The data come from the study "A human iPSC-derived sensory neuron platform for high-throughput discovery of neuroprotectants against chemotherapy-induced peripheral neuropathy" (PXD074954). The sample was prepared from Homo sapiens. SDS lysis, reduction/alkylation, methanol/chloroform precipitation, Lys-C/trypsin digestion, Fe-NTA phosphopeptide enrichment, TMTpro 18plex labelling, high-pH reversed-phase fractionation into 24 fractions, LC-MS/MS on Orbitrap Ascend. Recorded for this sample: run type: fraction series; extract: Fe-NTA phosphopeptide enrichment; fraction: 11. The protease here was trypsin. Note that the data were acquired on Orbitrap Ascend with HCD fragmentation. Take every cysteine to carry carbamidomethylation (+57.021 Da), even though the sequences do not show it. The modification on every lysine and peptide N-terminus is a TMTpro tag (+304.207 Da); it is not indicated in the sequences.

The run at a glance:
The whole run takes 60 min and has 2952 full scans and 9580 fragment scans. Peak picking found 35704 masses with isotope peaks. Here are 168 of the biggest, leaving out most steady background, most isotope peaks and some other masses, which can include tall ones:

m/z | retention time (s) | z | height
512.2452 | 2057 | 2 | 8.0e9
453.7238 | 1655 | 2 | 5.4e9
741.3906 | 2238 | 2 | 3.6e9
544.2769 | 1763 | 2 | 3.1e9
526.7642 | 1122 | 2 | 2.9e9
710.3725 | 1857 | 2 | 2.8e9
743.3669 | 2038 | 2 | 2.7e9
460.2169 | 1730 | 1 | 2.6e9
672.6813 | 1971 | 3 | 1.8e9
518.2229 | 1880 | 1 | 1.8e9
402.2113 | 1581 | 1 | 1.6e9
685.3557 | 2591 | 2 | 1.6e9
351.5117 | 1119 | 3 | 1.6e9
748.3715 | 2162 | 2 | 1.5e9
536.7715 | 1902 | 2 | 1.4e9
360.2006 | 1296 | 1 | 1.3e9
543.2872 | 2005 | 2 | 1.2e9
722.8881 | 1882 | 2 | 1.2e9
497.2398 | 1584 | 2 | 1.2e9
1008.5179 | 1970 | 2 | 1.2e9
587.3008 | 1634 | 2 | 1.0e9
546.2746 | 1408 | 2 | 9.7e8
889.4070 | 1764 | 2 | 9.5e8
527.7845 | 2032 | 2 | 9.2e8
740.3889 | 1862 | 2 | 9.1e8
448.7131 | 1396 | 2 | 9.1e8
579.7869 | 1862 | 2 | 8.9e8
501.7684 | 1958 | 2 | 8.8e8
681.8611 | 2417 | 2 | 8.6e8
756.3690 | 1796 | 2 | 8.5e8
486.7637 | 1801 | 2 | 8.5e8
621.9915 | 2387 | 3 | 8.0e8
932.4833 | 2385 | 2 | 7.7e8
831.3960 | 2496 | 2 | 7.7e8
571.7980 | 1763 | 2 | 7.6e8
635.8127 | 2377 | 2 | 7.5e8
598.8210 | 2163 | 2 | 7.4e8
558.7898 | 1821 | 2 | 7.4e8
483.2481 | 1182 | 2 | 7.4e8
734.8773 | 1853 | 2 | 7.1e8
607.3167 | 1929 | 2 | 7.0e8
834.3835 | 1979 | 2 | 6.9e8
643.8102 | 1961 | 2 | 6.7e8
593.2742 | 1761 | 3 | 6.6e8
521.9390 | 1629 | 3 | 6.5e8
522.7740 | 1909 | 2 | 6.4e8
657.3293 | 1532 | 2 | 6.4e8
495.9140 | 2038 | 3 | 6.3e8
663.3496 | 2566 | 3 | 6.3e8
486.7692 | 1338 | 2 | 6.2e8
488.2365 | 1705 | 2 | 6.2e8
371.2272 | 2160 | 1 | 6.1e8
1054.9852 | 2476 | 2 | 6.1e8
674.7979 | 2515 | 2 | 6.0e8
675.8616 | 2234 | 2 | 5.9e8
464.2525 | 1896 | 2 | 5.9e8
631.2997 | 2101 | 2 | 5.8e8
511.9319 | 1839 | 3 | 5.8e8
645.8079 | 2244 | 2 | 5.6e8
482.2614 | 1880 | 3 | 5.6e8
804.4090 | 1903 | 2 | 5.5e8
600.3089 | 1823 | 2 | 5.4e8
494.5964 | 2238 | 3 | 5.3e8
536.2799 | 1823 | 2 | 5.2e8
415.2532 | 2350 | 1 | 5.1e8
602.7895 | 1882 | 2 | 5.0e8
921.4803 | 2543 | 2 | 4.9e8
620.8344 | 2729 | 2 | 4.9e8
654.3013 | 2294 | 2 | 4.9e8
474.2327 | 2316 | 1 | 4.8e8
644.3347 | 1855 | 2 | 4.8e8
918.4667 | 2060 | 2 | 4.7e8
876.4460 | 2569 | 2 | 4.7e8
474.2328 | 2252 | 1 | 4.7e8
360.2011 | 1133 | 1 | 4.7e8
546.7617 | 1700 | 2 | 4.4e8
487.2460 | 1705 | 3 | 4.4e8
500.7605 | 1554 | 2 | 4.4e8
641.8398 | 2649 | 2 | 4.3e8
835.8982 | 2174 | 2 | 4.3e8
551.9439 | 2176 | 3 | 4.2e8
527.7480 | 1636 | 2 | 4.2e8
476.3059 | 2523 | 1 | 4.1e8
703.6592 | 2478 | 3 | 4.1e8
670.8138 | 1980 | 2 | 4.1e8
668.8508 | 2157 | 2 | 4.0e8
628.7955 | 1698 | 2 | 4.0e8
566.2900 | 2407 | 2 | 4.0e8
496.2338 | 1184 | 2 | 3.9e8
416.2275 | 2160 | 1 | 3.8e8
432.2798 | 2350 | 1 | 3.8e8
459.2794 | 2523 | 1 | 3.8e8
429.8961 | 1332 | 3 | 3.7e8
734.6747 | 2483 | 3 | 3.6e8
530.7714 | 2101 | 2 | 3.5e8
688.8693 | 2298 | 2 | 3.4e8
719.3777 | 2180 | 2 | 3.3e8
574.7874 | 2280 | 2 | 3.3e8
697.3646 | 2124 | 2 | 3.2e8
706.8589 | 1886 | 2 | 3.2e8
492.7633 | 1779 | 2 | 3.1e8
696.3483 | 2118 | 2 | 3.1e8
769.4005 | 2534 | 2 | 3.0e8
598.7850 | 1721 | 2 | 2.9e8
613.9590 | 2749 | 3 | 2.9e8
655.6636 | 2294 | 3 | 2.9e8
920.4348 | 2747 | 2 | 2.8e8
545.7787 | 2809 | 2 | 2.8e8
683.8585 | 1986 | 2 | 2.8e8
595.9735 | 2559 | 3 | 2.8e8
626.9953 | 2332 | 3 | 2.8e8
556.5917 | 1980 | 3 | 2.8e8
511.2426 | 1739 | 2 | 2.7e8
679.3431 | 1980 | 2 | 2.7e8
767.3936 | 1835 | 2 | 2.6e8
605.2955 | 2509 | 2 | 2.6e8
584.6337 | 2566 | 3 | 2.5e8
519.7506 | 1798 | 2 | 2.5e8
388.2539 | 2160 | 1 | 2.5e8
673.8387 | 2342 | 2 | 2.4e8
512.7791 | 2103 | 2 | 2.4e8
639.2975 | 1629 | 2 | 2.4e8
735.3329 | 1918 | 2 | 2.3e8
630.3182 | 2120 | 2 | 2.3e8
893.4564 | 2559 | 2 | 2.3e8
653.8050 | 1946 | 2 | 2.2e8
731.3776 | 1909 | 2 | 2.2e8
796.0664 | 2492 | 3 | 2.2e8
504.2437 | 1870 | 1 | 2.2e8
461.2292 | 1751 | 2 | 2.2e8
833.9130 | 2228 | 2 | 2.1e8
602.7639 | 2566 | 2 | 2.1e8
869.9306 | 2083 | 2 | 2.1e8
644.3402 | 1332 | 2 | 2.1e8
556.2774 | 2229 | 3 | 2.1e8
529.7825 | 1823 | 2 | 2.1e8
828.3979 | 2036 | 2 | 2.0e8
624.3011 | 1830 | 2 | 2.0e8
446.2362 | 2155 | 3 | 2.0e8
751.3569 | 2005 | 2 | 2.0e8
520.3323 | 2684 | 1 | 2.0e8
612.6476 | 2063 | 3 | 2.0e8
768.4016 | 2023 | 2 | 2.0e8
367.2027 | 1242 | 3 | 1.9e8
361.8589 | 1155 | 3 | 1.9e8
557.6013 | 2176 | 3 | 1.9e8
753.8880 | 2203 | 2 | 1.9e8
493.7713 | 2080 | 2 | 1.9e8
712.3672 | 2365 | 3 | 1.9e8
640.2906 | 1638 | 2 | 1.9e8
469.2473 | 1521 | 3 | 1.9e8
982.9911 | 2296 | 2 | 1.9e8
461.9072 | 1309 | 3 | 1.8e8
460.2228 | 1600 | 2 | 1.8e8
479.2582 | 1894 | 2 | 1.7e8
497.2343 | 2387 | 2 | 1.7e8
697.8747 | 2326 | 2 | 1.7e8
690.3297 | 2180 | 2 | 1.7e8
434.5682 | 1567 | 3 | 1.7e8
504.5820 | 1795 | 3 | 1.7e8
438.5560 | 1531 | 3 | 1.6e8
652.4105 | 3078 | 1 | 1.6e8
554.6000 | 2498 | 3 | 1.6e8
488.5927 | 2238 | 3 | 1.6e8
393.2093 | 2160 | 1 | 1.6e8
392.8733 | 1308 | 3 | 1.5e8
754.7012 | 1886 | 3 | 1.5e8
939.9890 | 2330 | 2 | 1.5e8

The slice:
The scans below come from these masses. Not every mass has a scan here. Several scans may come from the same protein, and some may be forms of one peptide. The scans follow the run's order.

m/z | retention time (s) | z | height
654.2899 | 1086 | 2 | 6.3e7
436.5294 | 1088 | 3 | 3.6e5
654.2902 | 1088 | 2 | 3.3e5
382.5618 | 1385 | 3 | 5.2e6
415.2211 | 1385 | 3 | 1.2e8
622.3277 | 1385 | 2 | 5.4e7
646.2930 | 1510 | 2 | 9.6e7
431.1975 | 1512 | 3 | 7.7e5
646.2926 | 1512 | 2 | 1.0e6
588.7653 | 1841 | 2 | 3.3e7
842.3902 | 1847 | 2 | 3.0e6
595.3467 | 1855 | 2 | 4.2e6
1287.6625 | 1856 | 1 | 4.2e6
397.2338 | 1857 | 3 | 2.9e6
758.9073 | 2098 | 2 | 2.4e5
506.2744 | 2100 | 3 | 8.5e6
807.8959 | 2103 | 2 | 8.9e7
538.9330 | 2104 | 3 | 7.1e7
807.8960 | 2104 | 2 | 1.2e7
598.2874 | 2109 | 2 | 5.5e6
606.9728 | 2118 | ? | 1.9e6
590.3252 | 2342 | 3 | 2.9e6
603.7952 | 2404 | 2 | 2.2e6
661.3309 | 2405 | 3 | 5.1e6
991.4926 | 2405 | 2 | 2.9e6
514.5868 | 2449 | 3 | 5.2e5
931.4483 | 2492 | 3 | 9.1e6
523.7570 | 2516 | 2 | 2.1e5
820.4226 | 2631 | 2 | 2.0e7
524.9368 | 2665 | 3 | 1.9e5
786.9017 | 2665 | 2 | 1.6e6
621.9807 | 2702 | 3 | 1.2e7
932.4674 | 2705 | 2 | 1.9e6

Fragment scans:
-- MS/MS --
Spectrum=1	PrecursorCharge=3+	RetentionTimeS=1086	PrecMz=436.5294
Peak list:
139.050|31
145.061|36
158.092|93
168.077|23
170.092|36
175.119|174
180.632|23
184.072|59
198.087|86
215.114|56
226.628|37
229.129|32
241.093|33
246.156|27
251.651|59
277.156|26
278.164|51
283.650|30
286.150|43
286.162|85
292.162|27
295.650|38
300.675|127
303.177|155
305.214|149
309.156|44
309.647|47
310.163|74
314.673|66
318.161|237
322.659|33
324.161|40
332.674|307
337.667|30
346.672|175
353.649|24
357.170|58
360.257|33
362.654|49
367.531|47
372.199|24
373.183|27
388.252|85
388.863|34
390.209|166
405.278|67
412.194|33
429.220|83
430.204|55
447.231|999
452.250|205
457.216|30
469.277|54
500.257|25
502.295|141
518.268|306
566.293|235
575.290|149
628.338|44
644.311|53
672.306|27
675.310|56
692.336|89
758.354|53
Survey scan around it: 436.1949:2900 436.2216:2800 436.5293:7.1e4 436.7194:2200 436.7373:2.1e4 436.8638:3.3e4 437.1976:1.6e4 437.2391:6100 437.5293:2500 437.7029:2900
Annotation: 175.12 y1+, 246.16 y2+, 303.18 y3+, 390.21 y4+, 447.23 y5+, 518.27 y6+, 575.29 y7+, 452.25 b1+, 566.29 b2+, 158.09 y1-NH3+, 229.13 y2-NH3+, 286.15 y3-NH3+, 372.20 y4-H2O+, 373.18 y4-NH3+, 429.22 y5-H2O+, 430.20 y5-NH3+, 215.11 y5-H2O++, 500.26 y6-H2O+, 644.31 y8-H3PO4+, 322.66 y8-H3PO4++, 758.35 y9-H3PO4+, 502.30 b2-CH4SO+, 692.34 b4-H3PO4+, 145.06 internal GS, 305.21 intact tag
Top hit: M[Oxidation]NS[Phospho]GAGSGAR
Probability: 0.99
Protein: Probable E3 ubiquitin-protein ligase HERC1 (HERC1, Q15751)

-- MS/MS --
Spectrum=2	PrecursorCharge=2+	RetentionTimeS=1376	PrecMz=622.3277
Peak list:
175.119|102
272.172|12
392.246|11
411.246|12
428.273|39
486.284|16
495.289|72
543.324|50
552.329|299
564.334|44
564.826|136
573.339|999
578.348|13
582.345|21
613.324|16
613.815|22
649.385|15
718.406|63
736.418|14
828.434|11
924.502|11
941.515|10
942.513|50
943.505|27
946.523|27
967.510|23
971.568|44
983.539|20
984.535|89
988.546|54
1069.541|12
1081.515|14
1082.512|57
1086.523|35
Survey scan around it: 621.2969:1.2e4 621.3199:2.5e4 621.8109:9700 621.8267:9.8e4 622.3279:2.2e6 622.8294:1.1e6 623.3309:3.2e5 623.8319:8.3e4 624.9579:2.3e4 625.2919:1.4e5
Annotation: 175.12 y1+, 428.27 y3+, 392.25 b1+, 578.35 b3+, 649.39 b4+, 1069.54 b7+, 411.25 y3-NH3+, 718.41 b5-H3PO4+, 971.57 b7-H3PO4+, 486.28 b7-H3PO4++, 573.34 prec-H3PO4++, 613.32 prec-H2O++, 613.82 prec-NH3++
Top hit: SSVAS[Phospho]PRR
Probability: 0.99
Protein: Microtubule-associated protein 2 (MAP2, P11137)

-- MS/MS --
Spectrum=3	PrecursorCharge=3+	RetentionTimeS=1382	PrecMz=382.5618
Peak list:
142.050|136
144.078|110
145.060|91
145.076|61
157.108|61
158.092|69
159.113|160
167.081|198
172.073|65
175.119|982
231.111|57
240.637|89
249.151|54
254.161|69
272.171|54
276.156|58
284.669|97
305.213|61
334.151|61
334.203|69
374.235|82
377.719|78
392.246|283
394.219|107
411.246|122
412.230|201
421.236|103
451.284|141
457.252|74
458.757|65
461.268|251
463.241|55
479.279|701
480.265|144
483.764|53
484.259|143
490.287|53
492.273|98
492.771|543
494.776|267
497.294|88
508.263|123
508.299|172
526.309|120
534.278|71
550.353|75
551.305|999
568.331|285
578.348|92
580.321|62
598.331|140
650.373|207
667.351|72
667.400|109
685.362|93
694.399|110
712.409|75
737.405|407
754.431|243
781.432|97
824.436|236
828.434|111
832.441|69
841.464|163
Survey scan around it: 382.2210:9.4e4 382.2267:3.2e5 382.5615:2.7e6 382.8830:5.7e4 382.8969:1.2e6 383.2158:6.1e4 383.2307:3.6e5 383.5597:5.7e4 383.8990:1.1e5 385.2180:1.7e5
Against scan 2, this peptide measures about 97.98 Da lighter. Recurring here: that scan's b1+, b3+ and y1+.
Annotation: 175.12 y1+, 497.29 y4+, 249.15 y4++, 568.33 y5+, 284.67 y5++, 667.40 y6+, 334.20 y6++, 754.43 y7+, 377.72 y7++, 392.25 b1+, 479.28 b2+, 578.35 b3+, 157.11 y1-H2O+, 158.09 y1-NH3+, 411.25 y3-NH3+, 480.27 y4-NH3+, 240.64 y4-NH3++, 551.31 y5-NH3+, 276.16 y5-NH3++, 650.37 y6-NH3+, 737.41 y7-NH3+, 461.27 b2-H2O+, 451.28 a2+, 550.35 a3+, 167.08 internal S[Dehydrated]P, 254.16 internal PR, 394.22 internal AS[Dehydrated]PR, 305.21 intact tag
Top hit: SSVAS[Dehydrated]PRR
Probability: 0.90
Protein: Microtubule-associated protein 2 (MAP2, P11137)

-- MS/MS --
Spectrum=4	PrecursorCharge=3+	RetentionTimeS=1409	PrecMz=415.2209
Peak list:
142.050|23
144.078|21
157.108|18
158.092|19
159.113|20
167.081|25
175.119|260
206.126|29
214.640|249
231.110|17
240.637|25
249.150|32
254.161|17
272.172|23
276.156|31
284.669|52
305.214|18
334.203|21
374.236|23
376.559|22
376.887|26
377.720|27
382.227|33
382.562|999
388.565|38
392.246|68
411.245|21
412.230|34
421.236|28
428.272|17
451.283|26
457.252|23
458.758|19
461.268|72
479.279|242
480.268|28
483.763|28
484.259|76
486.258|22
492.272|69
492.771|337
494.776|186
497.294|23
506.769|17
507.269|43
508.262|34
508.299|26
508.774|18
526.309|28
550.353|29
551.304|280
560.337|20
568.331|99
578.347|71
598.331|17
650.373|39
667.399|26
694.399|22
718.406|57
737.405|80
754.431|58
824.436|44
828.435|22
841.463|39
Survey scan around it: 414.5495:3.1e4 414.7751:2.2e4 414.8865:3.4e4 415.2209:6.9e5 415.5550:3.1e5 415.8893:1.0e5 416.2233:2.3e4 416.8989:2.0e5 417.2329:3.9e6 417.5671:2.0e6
Same neutral mass as scan 2, in a different charge state. The peaks in common include scan 2's b1+, b3+, y1+ and y3+.
Annotation: 175.12 y1+, 428.27 y3+, 214.64 y3++, 392.25 b1+, 479.28 b2+, 578.35 b3+, 157.11 y1-H2O+, 158.09 y1-NH3+, 411.25 y3-NH3+, 206.13 y3-NH3++, 497.29 y4-H3PO4+, 249.15 y4-H3PO4++, 568.33 y5-H3PO4+, 284.67 y5-H3PO4++, 667.40 y6-H3PO4+, 334.20 y6-H3PO4++, 754.43 y7-H3PO4+, 377.72 y7-H3PO4++, 461.27 b2-H2O+, 560.34 b3-H2O+, 718.41 b5-H3PO4+, 451.28 a2+, 550.35 a3+, 382.56 prec-H3PO4+++, 254.16 internal PR, 305.21 intact tag
Top hit: SSVAS[Phospho]PRR
Probability: 0.99
Protein: Microtubule-associated protein 2 (MAP2, P11137)

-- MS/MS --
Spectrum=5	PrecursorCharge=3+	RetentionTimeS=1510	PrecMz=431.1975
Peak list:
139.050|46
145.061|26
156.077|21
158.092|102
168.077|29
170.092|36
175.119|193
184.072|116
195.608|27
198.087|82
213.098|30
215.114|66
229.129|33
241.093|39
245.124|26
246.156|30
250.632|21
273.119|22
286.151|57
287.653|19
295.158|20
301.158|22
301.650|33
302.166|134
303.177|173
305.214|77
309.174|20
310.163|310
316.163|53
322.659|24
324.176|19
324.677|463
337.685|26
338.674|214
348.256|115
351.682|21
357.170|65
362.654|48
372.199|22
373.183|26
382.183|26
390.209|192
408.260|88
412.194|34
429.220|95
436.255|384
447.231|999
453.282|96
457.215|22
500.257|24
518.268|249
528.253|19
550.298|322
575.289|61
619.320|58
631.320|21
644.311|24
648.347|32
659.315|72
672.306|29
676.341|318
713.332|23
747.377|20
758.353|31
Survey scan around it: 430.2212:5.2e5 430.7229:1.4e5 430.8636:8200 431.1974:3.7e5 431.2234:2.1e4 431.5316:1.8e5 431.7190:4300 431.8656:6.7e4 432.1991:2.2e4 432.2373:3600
Compared with scan 1, the neutral mass is about 16.00 Da lighter. Recurring here: that scan's y1+, y2+, y3+, y4+, y5+, y6+ and y7+. Shifted by that mass: that scan's b1+ to 436.26, b2+ to 550.30.
Annotation: 175.12 y1+, 246.16 y2+, 303.18 y3+, 390.21 y4+, 195.61 y4++, 447.23 y5+, 518.27 y6+, 575.29 y7+, 436.26 b1+, 550.30 b2+, 158.09 y1-NH3+, 229.13 y2-NH3+, 286.15 y3-NH3+, 372.20 y4-H2O+, 373.18 y4-NH3+, 429.22 y5-H2O+, 215.11 y5-H2O++, 500.26 y6-H2O+, 250.63 y6-H2O++, 644.31 y8-H3PO4+, 322.66 y8-H3PO4++, 758.35 y9-H3PO4+, 619.32 b3-H3PO4+, 676.34 b4-H3PO4+, 747.38 b5-H3PO4+, 408.26 a1+, 145.06 internal GS, 273.12 internal GAGS, 305.21 intact tag
Top hit: MNS[Phospho]GAGSGAR
Probability: 0.99
Protein: Probable E3 ubiquitin-protein ligase HERC1 (HERC1, Q15751)

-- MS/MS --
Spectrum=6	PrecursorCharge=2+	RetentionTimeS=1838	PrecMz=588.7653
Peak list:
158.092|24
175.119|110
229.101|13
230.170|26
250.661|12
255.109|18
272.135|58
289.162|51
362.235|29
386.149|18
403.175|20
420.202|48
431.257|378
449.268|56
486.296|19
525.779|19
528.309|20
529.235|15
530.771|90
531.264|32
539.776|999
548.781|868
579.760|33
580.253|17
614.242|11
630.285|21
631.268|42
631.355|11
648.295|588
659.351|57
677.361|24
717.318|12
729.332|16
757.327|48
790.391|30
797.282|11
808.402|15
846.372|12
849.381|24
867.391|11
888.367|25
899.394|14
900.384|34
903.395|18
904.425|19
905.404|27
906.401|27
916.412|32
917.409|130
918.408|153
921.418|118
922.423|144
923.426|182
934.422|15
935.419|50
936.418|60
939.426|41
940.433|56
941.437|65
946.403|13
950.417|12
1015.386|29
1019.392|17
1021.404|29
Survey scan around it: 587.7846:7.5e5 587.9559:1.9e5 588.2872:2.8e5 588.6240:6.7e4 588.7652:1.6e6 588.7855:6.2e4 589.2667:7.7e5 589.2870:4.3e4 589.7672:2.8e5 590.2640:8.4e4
Annotation: 175.12 y1+, 289.16 y2+, 420.20 y3+, 648.30 y5+, 362.24 b1+, 529.24 b2+, 757.33 b4+, 888.37 b5+, 158.09 y1-NH3+, 272.14 y2-NH3+, 403.18 y3-NH3+, 631.27 y5-NH3+, 717.32 y6-H3PO4+, 797.28 y6-H2O+, 431.26 b2-H3PO4+, 528.31 b3-H3PO4+, 659.35 b4-H3PO4+, 790.39 b5-H3PO4+, 904.43 b6-H3PO4+, 729.33 a4+, 539.78 prec-H3PO4++, 579.76 prec-H2O++, 580.25 prec-NH3++, 229.10 internal PM
Top hit: GS[Phospho]PMMNR
Probability: 0.99
Protein: Nuclear receptor corepressor 1 (NCOR1, O75376)

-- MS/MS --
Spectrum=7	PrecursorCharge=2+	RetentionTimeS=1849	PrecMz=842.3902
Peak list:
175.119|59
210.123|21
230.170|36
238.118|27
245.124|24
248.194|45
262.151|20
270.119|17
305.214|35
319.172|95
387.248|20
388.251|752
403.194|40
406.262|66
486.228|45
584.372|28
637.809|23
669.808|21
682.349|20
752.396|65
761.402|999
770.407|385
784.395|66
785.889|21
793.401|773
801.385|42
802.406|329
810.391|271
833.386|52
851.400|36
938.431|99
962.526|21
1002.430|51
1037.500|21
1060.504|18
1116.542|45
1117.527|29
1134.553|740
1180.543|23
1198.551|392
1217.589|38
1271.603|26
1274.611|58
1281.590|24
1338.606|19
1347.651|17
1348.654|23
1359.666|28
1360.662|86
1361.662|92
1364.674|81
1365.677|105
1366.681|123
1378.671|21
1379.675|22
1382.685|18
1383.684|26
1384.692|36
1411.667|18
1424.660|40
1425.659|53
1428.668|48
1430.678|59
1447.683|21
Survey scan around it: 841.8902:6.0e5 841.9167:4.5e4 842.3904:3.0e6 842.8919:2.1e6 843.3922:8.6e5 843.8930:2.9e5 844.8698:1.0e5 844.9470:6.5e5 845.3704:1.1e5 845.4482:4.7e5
Annotation: 175.12 y1+, 262.15 y2+, 1002.43 y8+, 1198.55 y10+, 486.23 b1+, 682.35 b3+, 1060.50 b6+, 245.12 y2-NH3+, 851.40 y7-CH4SO+, 938.43 y8-CH4SO+, 1037.50 y9-CH4SO+, 1134.55 y10-CH4SO+, 1180.54 y10-H2O+, 584.37 b3-H3PO4+, 962.53 b6-H3PO4+, 793.40 prec-H3PO4++, 810.39 prec-CH4SO++, 833.39 prec-H2O++, 305.21 intact tag
Top hit: T[Phospho]PVSYQNTM[Oxidation]SR
Probability: 0.99
Protein: Nuclear receptor corepressor 1 (NCOR1, O75376)

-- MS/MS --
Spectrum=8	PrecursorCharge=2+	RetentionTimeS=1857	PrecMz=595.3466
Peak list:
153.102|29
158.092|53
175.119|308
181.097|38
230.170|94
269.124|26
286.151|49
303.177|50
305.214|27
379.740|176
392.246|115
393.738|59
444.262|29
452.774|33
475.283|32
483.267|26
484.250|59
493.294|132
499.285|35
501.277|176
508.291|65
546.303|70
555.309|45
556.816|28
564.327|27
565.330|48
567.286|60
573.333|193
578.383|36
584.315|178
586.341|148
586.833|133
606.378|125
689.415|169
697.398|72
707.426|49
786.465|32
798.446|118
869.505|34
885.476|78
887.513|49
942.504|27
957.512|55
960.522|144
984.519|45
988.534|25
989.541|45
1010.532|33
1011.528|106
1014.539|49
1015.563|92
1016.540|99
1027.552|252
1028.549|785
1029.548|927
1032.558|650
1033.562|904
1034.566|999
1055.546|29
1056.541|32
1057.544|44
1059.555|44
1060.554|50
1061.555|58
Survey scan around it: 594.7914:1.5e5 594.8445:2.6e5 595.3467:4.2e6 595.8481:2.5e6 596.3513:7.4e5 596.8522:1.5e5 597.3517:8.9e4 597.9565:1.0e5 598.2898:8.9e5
Annotation: 175.12 y1+, 303.18 y2+, 501.28 y4+, 584.32 y5+, 697.40 y6+, 798.45 y7+, 392.25 b1+, 493.29 b2+, 606.38 b3+, 689.42 b4+, 786.47 b5+, 887.51 b6+, 158.09 y1-NH3+, 286.15 y2-NH3+, 483.27 y4-H2O+, 484.25 y4-NH3+, 567.29 y5-NH3+, 475.28 b2-H2O+, 869.51 b6-H2O+, 578.38 a3+, 586.34 prec-H2O++, 586.83 prec-NH3++, 305.21 intact tag
Top hit: STLT[Dehydrated]PTQR
Probability: 0.90
Protein: Nuclear receptor corepressor 1 (NCOR1, O75376)

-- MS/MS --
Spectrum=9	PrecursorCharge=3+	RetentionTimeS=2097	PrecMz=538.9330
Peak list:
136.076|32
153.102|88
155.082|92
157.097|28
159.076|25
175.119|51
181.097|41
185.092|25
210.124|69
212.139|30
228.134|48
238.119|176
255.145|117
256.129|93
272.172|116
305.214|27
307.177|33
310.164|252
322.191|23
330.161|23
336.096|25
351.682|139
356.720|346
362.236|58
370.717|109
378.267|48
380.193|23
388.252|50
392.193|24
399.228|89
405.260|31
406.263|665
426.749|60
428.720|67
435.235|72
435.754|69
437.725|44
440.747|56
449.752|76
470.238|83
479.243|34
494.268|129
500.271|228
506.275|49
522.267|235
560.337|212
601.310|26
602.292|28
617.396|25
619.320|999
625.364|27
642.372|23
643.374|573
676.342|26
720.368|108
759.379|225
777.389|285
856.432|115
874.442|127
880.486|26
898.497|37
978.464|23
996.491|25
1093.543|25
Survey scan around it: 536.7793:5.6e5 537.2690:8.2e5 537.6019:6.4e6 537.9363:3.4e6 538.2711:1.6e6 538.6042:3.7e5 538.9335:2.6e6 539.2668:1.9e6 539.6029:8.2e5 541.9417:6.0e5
Annotation: 175.12 y1+, 272.17 y2+, 435.24 y3+, 522.27 y4+, 619.32 y5+, 310.16 y5++, 720.37 y6+, 777.39 y7+, 874.44 y8+, 437.73 y8++, 406.26 b1+, 560.34 b3+, 255.15 y2-NH3+, 601.31 y5-H2O+, 602.29 y5-NH3+, 351.68 y6-H2O++, 759.38 y7-H2O+, 380.19 y7-H2O++, 856.43 y8-H2O+, 428.72 y8-H2O++, 479.24 y9-H3PO4++, 643.37 b4-H3PO4+, 898.50 b7-H3PO4+, 978.46 b7-H2O+, 378.27 a1+, 506.28 prec-H3PO4+++, 155.08 internal PG, 157.10 internal PS-CO, 159.08 internal GT, 185.09 internal PS, 238.12 internal PGT-H2O, 256.13 internal PGT, 336.10 internal PGT[Phospho], 136.08 imm. Y, 305.21 intact tag
Top hit: TPGT[Phospho]PGTPSYPR
Probability: 0.99
Protein: Microtubule-associated protein 2 (MAP2, P11137)

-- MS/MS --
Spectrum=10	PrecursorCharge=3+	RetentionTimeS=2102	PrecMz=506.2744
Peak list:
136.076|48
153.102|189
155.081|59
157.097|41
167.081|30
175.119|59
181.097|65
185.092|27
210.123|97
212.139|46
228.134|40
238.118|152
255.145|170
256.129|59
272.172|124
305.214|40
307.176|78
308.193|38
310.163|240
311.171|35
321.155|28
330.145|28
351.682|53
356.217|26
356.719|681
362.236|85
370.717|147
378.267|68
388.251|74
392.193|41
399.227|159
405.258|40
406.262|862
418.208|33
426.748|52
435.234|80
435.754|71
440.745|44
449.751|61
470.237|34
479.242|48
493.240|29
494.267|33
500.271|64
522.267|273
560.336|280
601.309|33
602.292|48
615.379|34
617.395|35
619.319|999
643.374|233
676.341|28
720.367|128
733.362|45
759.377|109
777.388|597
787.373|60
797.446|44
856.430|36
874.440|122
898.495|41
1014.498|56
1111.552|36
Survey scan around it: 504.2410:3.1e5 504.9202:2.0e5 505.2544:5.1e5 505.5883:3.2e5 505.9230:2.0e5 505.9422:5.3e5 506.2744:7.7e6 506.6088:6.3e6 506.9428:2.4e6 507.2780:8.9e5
Compared with scan 9, the neutral mass is about 97.98 Da lighter. The peaks in common include that scan's y2+, y3+, y4+, y5+, y5++, y6+, y7+ and y8+.
Annotation: 175.12 y1+, 272.17 y2+, 435.23 y3+, 522.27 y4+, 619.32 y5+, 310.16 y5++, 720.37 y6+, 777.39 y7+, 874.44 y8+, 479.24 y9++, 1014.50 y10+, 1111.55 y11+, 406.26 b1+, 560.34 b3+, 643.37 b4+, 797.45 b6+, 898.50 b7+, 255.15 y2-NH3+, 418.21 y3-NH3+, 601.31 y5-H2O+, 602.29 y5-NH3+, 351.68 y6-H2O++, 759.38 y7-H2O+, 856.43 y8-H2O+, 470.24 y9-H2O++, 378.27 a1+, 615.38 a4+, 500.27 prec-H2O+++, 153.10 internal T[Dehydrated]P-CO, 155.08 internal PG, 157.10 internal PS-CO, 167.08 internal PS-H2O, 181.10 internal T[Dehydrated]P, 185.09 internal PS, 238.12 internal PGT[Dehydrated], 256.13 internal PGT, 392.19 internal PGT[Dehydrated]PG, 493.24 internal PGT[Dehydrated]PGT, 136.08 imm. Y, 305.21 intact tag
Top hit: TPGT[Dehydrated]PGTPSYPR
Probability: 0.90
Protein: Microtubule-associated protein 2 (MAP2, P11137)

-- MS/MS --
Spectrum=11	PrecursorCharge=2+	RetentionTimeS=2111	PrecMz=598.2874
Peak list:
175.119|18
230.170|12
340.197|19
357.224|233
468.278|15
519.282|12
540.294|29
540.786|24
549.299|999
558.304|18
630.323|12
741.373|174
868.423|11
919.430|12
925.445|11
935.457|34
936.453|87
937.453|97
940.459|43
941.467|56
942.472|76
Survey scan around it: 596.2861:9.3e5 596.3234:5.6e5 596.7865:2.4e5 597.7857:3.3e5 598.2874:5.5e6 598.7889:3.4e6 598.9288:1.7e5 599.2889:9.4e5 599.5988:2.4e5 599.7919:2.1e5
Annotation: 175.12 y1+, 468.28 b1+, 741.37 b4+, 357.22 y3-H3PO4+, 630.32 y6-H3PO4+, 549.30 prec-H3PO4++
Top hit: YGTDLS[Phospho]R
Probability: 0.95
Protein: Sodium/potassium-transporting ATPase subunit alpha-1 (ATP1A1, P05023)

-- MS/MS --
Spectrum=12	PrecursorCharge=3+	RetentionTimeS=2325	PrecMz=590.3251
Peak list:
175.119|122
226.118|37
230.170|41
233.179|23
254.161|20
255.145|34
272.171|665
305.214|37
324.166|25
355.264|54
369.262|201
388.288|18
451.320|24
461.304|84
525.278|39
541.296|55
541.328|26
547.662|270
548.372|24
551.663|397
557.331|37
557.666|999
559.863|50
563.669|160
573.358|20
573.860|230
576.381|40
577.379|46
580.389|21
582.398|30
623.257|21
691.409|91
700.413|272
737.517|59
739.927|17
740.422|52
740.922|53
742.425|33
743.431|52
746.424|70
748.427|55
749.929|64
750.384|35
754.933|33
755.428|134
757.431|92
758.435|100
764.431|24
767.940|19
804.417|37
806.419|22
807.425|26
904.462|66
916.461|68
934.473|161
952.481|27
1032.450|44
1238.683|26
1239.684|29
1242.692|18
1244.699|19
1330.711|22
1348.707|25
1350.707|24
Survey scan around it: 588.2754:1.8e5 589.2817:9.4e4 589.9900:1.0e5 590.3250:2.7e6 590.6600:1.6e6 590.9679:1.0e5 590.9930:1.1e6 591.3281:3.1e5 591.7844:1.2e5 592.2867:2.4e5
Annotation: 175.12 y1+, 272.17 y2+, 623.26 y5+, 1032.45 y9+, 737.52 b1+, 369.26 b1++, 461.30 b3++, 573.86 b5++, 254.16 y2-H2O+, 255.15 y2-NH3+, 525.28 y5-H3PO4+, 750.38 y7-H3PO4+, 934.47 y9-H3PO4+, 700.41 b8-H3PO4++, 557.67 prec-H3PO4+++, 226.12 internal PQ, 305.21 intact tag
Top hit: KPSPQPSS[Phospho]PR
Probability: 0.98
Protein: Cyclin-K (CCNK, O75909)

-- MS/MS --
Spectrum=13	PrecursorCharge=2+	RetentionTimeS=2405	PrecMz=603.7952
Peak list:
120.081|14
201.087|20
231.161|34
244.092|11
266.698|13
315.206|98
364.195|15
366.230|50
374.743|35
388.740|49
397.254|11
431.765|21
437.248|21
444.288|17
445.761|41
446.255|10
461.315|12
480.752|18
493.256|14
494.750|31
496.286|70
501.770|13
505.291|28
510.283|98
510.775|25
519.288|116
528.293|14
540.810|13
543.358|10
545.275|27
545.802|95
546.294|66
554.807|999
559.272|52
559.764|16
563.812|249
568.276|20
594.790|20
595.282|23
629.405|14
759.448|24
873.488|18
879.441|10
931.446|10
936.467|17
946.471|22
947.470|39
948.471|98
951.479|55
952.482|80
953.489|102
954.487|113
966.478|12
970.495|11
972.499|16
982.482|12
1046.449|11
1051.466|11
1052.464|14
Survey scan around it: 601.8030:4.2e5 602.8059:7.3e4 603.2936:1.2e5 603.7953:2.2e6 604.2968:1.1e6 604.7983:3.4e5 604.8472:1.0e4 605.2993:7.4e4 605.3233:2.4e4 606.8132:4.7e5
Annotation: no ion series assigned
Top hit: unknown

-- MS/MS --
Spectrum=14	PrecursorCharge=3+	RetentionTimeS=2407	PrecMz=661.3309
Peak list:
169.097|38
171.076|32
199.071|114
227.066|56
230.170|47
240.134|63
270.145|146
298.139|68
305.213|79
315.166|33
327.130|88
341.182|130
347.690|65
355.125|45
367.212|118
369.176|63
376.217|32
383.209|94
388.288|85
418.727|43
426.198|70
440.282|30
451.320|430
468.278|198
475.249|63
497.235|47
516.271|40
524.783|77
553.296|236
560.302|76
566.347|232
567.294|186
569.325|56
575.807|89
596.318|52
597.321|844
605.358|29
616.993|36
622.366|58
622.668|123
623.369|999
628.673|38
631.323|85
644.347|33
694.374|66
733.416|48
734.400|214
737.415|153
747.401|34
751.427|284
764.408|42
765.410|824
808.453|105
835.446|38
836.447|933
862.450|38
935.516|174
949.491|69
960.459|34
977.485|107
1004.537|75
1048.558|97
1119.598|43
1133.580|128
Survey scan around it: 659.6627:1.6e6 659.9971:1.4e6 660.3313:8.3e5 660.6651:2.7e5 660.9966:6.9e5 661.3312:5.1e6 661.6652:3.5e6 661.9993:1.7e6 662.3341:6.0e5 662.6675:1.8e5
Annotation: 451.32 y1+, 566.35 y2+, 623.37 y3+, 751.43 y4+, 376.22 y4++, 468.28 b1+, 597.32 b2+, 694.37 b3+, 765.41 b4+, 836.45 b5+, 935.52 b6+, 605.36 y3-H2O+, 733.42 y4-H2O+, 734.40 y4-NH3+, 367.21 y4-H2O++, 949.49 y6-H3PO4+, 475.25 y6-H3PO4++, 1048.56 y7-H3PO4+, 524.78 y7-H3PO4++, 1119.60 y8-H3PO4+, 560.30 y8-H3PO4++, 644.35 y10-H3PO4++, 747.40 b4-H2O+, 1004.54 b7-H3PO4+, 1133.58 b8-H3PO4+, 440.28 a1+, 569.33 a2+, 737.42 a4+, 808.45 a5+, 628.67 prec-H3PO4+++, 169.10 internal PA, 240.13 internal PAA, 298.14 internal EPA, 369.18 internal EPAA, 305.21 intact tag
Top hit: YEPAAVS[Phospho]EQGDK
Probability: 0.99
Protein: Sodium/potassium-transporting ATPase subunit alpha-1 (ATP1A1, P05023)

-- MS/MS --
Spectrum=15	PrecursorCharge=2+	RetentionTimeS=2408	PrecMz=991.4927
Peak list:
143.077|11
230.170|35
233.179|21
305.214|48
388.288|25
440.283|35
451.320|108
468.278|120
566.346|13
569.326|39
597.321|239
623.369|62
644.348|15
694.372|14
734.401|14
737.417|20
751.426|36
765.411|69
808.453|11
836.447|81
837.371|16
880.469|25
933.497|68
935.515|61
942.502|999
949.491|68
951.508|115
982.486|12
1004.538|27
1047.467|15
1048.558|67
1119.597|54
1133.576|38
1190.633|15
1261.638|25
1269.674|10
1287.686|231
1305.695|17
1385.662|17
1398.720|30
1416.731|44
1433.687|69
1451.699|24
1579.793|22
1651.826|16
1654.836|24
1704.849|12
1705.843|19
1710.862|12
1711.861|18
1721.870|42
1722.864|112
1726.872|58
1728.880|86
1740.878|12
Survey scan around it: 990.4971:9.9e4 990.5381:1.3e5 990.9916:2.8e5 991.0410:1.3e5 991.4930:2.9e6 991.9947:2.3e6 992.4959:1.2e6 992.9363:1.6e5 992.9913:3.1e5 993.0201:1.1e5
Same neutral mass as scan 14, at another charge and at about the same time. Shared peaks include that scan's b3+, b4+, b5+, b6+, y1+, y2+, y3+ and y4+.
Annotation: 451.32 y1+, 566.35 y2+, 623.37 y3+, 751.43 y4+, 880.47 y5+, 1047.47 y6+, 1385.66 y10+, 468.28 b1+, 597.32 b2+, 694.37 b3+, 765.41 b4+, 836.45 b5+, 935.52 b6+, 734.40 y4-NH3+, 949.49 y6-H3PO4+, 1048.56 y7-H3PO4+, 1119.60 y8-H3PO4+, 1190.63 y9-H3PO4+, 1287.69 y10-H3PO4+, 644.35 y10-H3PO4++, 1416.73 y11-H3PO4+, 1004.54 b7-H3PO4+, 1133.58 b8-H3PO4+, 1261.64 b9-H3PO4+, 1433.69 b11-H3PO4+, 440.28 a1+, 569.33 a2+, 737.42 a4+, 808.45 a5+, 942.50 prec-H3PO4++, 982.49 prec-H2O++, 305.21 intact tag
Top hit: YEPAAVS[Phospho]EQGDK
Probability: 0.99
Protein: Sodium/potassium-transporting ATPase subunit alpha-1 (ATP1A1, P05023)

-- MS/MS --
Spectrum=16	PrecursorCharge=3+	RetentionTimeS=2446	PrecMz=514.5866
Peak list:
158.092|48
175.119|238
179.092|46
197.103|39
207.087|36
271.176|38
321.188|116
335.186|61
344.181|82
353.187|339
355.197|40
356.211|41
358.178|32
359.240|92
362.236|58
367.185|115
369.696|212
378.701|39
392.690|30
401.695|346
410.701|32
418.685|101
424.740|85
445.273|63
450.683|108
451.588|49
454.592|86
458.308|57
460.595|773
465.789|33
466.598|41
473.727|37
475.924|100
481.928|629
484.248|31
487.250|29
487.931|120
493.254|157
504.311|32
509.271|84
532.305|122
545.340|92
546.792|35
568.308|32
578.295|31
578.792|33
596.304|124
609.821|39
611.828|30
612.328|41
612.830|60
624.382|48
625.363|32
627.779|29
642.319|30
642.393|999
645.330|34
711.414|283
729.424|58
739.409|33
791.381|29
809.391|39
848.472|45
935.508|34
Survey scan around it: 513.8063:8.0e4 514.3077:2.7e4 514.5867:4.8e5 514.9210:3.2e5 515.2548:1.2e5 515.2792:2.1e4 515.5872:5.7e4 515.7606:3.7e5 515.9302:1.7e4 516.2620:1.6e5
Annotation: 175.12 y1+, 359.24 y3+, 458.31 y4+, 545.34 y5+, 642.39 y6+, 809.39 y7+, 473.73 y8++, 362.24 b1+, 509.27 b2+, 596.30 b3+, 367.19 b4++, 450.68 b5++, 627.78 b9++, 158.09 y1-NH3+, 271.18 y2-NH3+, 624.38 y6-H2O+, 625.36 y6-NH3+, 711.41 y7-H3PO4+, 791.38 y7-H2O+, 356.21 y7-H3PO4++, 848.47 y8-H3PO4+, 424.74 y8-H3PO4++, 935.51 y9-H3PO4+, 445.27 b2-CH4SO+, 532.31 b3-CH4SO+, 578.30 b3-H2O+, 358.18 b4-H2O++, 401.70 b5-H3PO4++, 578.79 b9-H3PO4++, 568.31 a3+, 481.93 prec-H3PO4+++, 493.25 prec-CH4SO+++, 355.20 internal PSVA
Top hit: GM[Oxidation]SHS[Phospho]PSVALR
Probability: 0.99
Protein: Prospero homeobox protein 1 (PROX1, Q92786)

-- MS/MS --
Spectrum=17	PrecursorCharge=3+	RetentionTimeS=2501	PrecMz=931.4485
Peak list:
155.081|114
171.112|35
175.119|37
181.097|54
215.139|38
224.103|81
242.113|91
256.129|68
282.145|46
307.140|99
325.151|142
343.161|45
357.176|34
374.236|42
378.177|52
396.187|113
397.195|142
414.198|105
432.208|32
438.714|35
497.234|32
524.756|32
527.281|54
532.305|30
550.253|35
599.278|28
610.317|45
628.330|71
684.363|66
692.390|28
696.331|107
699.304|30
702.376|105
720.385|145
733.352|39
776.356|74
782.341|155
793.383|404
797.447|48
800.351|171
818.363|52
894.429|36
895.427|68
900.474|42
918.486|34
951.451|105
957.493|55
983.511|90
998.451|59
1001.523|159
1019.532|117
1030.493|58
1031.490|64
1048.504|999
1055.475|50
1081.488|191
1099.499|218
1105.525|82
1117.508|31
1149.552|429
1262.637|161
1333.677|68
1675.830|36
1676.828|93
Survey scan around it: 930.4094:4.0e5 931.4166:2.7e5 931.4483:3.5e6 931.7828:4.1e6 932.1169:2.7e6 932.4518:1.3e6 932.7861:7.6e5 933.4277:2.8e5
Annotation: 175.12 y1+, 599.28 y5+, 696.33 y6+, 793.38 y7+, 397.20 y7++, 894.43 y8+, 951.45 y9+, 1048.50 y10+, 524.76 y10++, 1149.55 y11+, 1262.64 y12+, 1333.68 y13+, 1675.83 y17+, 818.36 b5+, 1117.51 b8+, 776.36 y7-NH3+, 438.71 y8-H2O++, 1030.49 y10-H2O+, 532.31 b3-H3PO4+, 699.30 b4-H2O+, 720.39 b5-H3PO4+, 800.35 b5-H2O+, 918.49 b7-H3PO4+, 998.45 b7-H2O+, 1019.53 b8-H3PO4+, 1099.50 b8-H2O+, 155.08 internal PG, 215.14 internal IT, 224.10 internal PGS-H2O, 242.11 internal PGS, 256.13 internal TPG, 282.15 internal PPS, 343.16 internal TPGS, 357.18 internal TTPG, 414.20 internal PGSTA, 527.28 internal PGSTAI, 1031.49 y10-H2O+ 13C
Top hit: S[Phospho]GTSTPTTPGSTAITPGTPPSYSSR
Probability: 0.65
Other contenders: SGT[Phospho]STPTTPGSTAITPGTPPSYSSR (prob. 0.20); SGTS[Phospho]TPTTPGSTAITPGTPPSYSSR (prob. 0.10)
Protein: Microtubule-associated protein 2 (MAP2, P11137)

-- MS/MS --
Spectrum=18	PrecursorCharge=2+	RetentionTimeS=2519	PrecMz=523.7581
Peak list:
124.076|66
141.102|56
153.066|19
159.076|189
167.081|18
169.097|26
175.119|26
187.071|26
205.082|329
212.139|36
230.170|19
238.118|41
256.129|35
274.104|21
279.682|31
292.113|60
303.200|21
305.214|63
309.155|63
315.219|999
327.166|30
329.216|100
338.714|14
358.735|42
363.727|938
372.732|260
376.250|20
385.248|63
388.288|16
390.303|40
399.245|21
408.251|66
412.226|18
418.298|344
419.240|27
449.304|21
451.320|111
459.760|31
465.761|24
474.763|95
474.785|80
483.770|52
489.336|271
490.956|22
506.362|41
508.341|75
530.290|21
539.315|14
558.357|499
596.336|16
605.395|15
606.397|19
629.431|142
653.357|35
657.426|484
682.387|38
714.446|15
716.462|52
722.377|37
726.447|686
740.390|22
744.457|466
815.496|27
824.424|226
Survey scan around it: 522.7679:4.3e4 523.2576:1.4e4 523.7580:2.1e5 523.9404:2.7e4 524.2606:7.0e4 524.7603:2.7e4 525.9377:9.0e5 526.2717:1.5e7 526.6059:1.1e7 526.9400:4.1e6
Annotation: 205.08 y2+, 292.11 y3+, 418.30 b1+, 489.34 b2+, 187.07 y2-H2O+, 274.10 y3-H2O+, 558.36 b3-H3PO4+, 657.43 b4-H3PO4+, 744.46 b5-H3PO4+, 824.42 b5-H2O+, 815.50 b6-H3PO4+, 390.30 a1+, 474.76 prec-H3PO4++, 305.21 intact tag
Top hit: LAS[Phospho]VSAD
Probability: 0.98
Protein: Microtubule-associated protein 2 (MAP2, P11137) (or a close relative)

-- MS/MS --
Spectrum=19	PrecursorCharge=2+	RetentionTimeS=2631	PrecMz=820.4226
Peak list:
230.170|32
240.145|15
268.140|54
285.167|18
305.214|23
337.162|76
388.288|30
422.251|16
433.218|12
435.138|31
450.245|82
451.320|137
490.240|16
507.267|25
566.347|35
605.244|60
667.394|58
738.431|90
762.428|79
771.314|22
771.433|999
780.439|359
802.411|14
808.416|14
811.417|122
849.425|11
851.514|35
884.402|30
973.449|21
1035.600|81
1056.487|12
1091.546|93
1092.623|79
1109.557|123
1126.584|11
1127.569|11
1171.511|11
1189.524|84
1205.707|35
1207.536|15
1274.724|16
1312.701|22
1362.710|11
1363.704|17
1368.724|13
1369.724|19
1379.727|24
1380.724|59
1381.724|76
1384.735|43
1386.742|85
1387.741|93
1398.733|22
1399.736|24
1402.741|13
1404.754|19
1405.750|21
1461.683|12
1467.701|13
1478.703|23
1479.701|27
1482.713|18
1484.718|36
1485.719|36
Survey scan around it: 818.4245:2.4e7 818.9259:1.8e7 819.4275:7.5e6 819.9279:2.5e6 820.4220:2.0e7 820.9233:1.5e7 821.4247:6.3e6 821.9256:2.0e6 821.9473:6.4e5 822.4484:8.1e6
Annotation: no ion series assigned
Top hit: none found

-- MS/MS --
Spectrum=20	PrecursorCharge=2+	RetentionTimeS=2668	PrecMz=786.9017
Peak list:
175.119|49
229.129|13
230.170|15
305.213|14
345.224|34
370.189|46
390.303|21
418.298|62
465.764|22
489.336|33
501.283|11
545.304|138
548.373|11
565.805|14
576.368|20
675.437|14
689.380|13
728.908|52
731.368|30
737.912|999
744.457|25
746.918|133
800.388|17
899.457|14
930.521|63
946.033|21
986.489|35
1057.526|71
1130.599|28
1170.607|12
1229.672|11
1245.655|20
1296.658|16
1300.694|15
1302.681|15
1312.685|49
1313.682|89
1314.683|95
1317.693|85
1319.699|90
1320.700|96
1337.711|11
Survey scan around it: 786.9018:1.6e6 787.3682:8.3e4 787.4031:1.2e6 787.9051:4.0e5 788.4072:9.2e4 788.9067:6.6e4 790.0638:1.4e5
Compared with scan 18, this peptide measures about 526.29 Da heavier. The peaks in common include that scan's b1+ and b2+. Moved by the same mass: that scan's y2+ to 731.37 (y7+ here).
Annotation: 175.12 y1+, 345.22 y3+, 545.30 y5+, 731.37 y7+, 418.30 b1+, 489.34 b2+, 576.37 b3+, 675.44 b4+, 229.13 y2-NH3+, 800.39 y8-H3PO4+, 899.46 y9-H3PO4+, 986.49 y10-H3PO4+, 1057.53 y11-H3PO4+, 744.46 b5-H3PO4+, 930.52 b7-H3PO4+, 1130.60 b9-H3PO4+, 1229.67 b10-H3PO4+, 1300.69 b11-H3PO4+, 390.30 a1+, 548.37 a3+, 737.91 prec-H3PO4++, 305.21 intact tag
Top hit: LASVS[Phospho]ADAEVAR
Probability: 0.99
Protein: Microtubule-associated protein 2 (MAP2, P11137)

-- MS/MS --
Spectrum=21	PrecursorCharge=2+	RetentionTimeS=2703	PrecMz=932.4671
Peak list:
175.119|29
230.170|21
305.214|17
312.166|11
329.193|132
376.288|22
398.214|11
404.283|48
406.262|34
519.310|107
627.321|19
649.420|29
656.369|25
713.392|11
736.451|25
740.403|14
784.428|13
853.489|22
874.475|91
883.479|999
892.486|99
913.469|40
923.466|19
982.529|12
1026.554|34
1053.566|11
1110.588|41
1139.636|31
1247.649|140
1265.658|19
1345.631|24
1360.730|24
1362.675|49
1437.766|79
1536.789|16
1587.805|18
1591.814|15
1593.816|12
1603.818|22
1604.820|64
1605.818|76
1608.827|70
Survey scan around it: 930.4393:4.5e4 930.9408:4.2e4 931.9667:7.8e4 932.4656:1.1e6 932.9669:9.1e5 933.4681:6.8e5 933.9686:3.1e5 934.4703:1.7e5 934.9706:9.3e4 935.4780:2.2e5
Annotation: 175.12 y1+, 329.19 y3+, 1345.63 y12+, 404.28 b1+, 519.31 b2+, 656.37 b3+, 713.39 b4+, 784.43 b5+, 913.47 b6+, 1026.55 b7+, 1139.64 b8+, 312.17 y3-NH3+, 398.21 y4-H3PO4+, 627.32 y6-H3PO4+, 740.40 y7-H3PO4+, 853.49 y8-H3PO4+, 982.53 y9-H3PO4+, 1053.57 y10-H3PO4+, 1110.59 y11-H3PO4+, 1247.65 y12-H3PO4+, 1362.68 y13-H3PO4+, 1437.77 b11-H3PO4+, 376.29 a1+, 883.48 prec-H3PO4++, 923.47 prec-H2O++, 305.21 intact tag
Top hit: VDHGAEIITQS[Phospho]PGR
Probability: 0.98
Protein: Microtubule-associated protein 2 (MAP2, P11137)

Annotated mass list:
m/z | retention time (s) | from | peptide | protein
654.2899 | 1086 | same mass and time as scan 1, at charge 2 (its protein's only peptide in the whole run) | M[Oxidation]NS[Phospho]GAGSGAR | HERC1 (rests on one peptide)
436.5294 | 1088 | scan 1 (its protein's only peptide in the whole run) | M[Oxidation]NS[Phospho]GAGSGAR | HERC1 (rests on one peptide)
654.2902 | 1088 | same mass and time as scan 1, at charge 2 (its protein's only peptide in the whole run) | M[Oxidation]NS[Phospho]GAGSGAR | HERC1 (rests on one peptide)
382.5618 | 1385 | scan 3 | SSVAS[Dehydrated]PRR | MAP2
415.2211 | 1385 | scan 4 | SSVAS[Phospho]PRR | MAP2
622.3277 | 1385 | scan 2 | SSVAS[Phospho]PRR | MAP2
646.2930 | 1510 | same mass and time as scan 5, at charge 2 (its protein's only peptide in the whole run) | MNS[Phospho]GAGSGAR | HERC1 (rests on one peptide)
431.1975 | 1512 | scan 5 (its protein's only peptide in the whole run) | MNS[Phospho]GAGSGAR | HERC1 (rests on one peptide)
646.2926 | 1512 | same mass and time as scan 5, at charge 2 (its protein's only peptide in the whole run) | MNS[Phospho]GAGSGAR | HERC1 (rests on one peptide)
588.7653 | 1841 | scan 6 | GS[Phospho]PMMNR | NCOR1
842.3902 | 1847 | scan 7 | T[Phospho]PVSYQNTM[Oxidation]SR | NCOR1
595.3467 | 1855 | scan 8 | STLT[Dehydrated]PTQR | NCOR1
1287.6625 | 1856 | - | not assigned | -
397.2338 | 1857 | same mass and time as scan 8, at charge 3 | STLT[Dehydrated]PTQR | NCOR1
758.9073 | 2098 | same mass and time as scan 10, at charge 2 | TPGT[Dehydrated]PGTPSYPR | MAP2
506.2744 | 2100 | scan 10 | TPGT[Dehydrated]PGTPSYPR | MAP2
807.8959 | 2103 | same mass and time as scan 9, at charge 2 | TPGT[Phospho]PGTPSYPR | MAP2
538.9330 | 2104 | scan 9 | TPGT[Phospho]PGTPSYPR | MAP2
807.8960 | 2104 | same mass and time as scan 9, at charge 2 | TPGT[Phospho]PGTPSYPR | MAP2
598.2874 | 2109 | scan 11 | YGTDLS[Phospho]R | ATP1A1
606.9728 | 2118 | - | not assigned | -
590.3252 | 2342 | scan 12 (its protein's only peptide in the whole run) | KPSPQPSS[Phospho]PR | CCNK (rests on one peptide)
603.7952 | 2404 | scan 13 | not assigned | -
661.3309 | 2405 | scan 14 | YEPAAVS[Phospho]EQGDK | ATP1A1
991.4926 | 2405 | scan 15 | YEPAAVS[Phospho]EQGDK | ATP1A1
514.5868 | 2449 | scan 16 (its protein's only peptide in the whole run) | GM[Oxidation]SHS[Phospho]PSVALR | PROX1 (rests on one peptide)
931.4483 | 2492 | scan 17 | S[Phospho]GTSTPTTPGSTAITPGTPPSYSSR (site uncertain) | MAP2
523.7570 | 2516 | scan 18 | LAS[Phospho]VSAD | MAP2 (or a close relative)
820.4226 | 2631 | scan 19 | not assigned | -
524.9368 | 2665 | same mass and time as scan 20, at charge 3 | LASVS[Phospho]ADAEVAR | MAP2
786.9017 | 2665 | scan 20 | LASVS[Phospho]ADAEVAR | MAP2
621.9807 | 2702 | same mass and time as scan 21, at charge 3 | VDHGAEIITQS[Phospho]PGR | MAP2
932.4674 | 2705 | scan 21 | VDHGAEIITQS[Phospho]PGR | MAP2

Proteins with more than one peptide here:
- Scans 2, 3, 4, 9, 10, 17, 18, 20 and 21: 6 peptides of Microtubule-associated protein 2 (MAP2, P11137). These scans cover residues 819-830, 1588-1624 and 1772-1793 of its 1827 residues. 1 of the peptides could also come from a close relative.
- Scans 6, 7 and 8: 3 peptides of Nuclear receptor corepressor 1 (NCOR1, O75376). These scans cover residues 1484-1501 and 1519-1526 of its 2440 residues.
- Scans 11, 14 and 15: 2 peptides of Sodium/potassium-transporting ATPase subunit alpha-1 (ATP1A1, P05023). These scans cover residues 10-21 and 55-61 of its 1023 residues.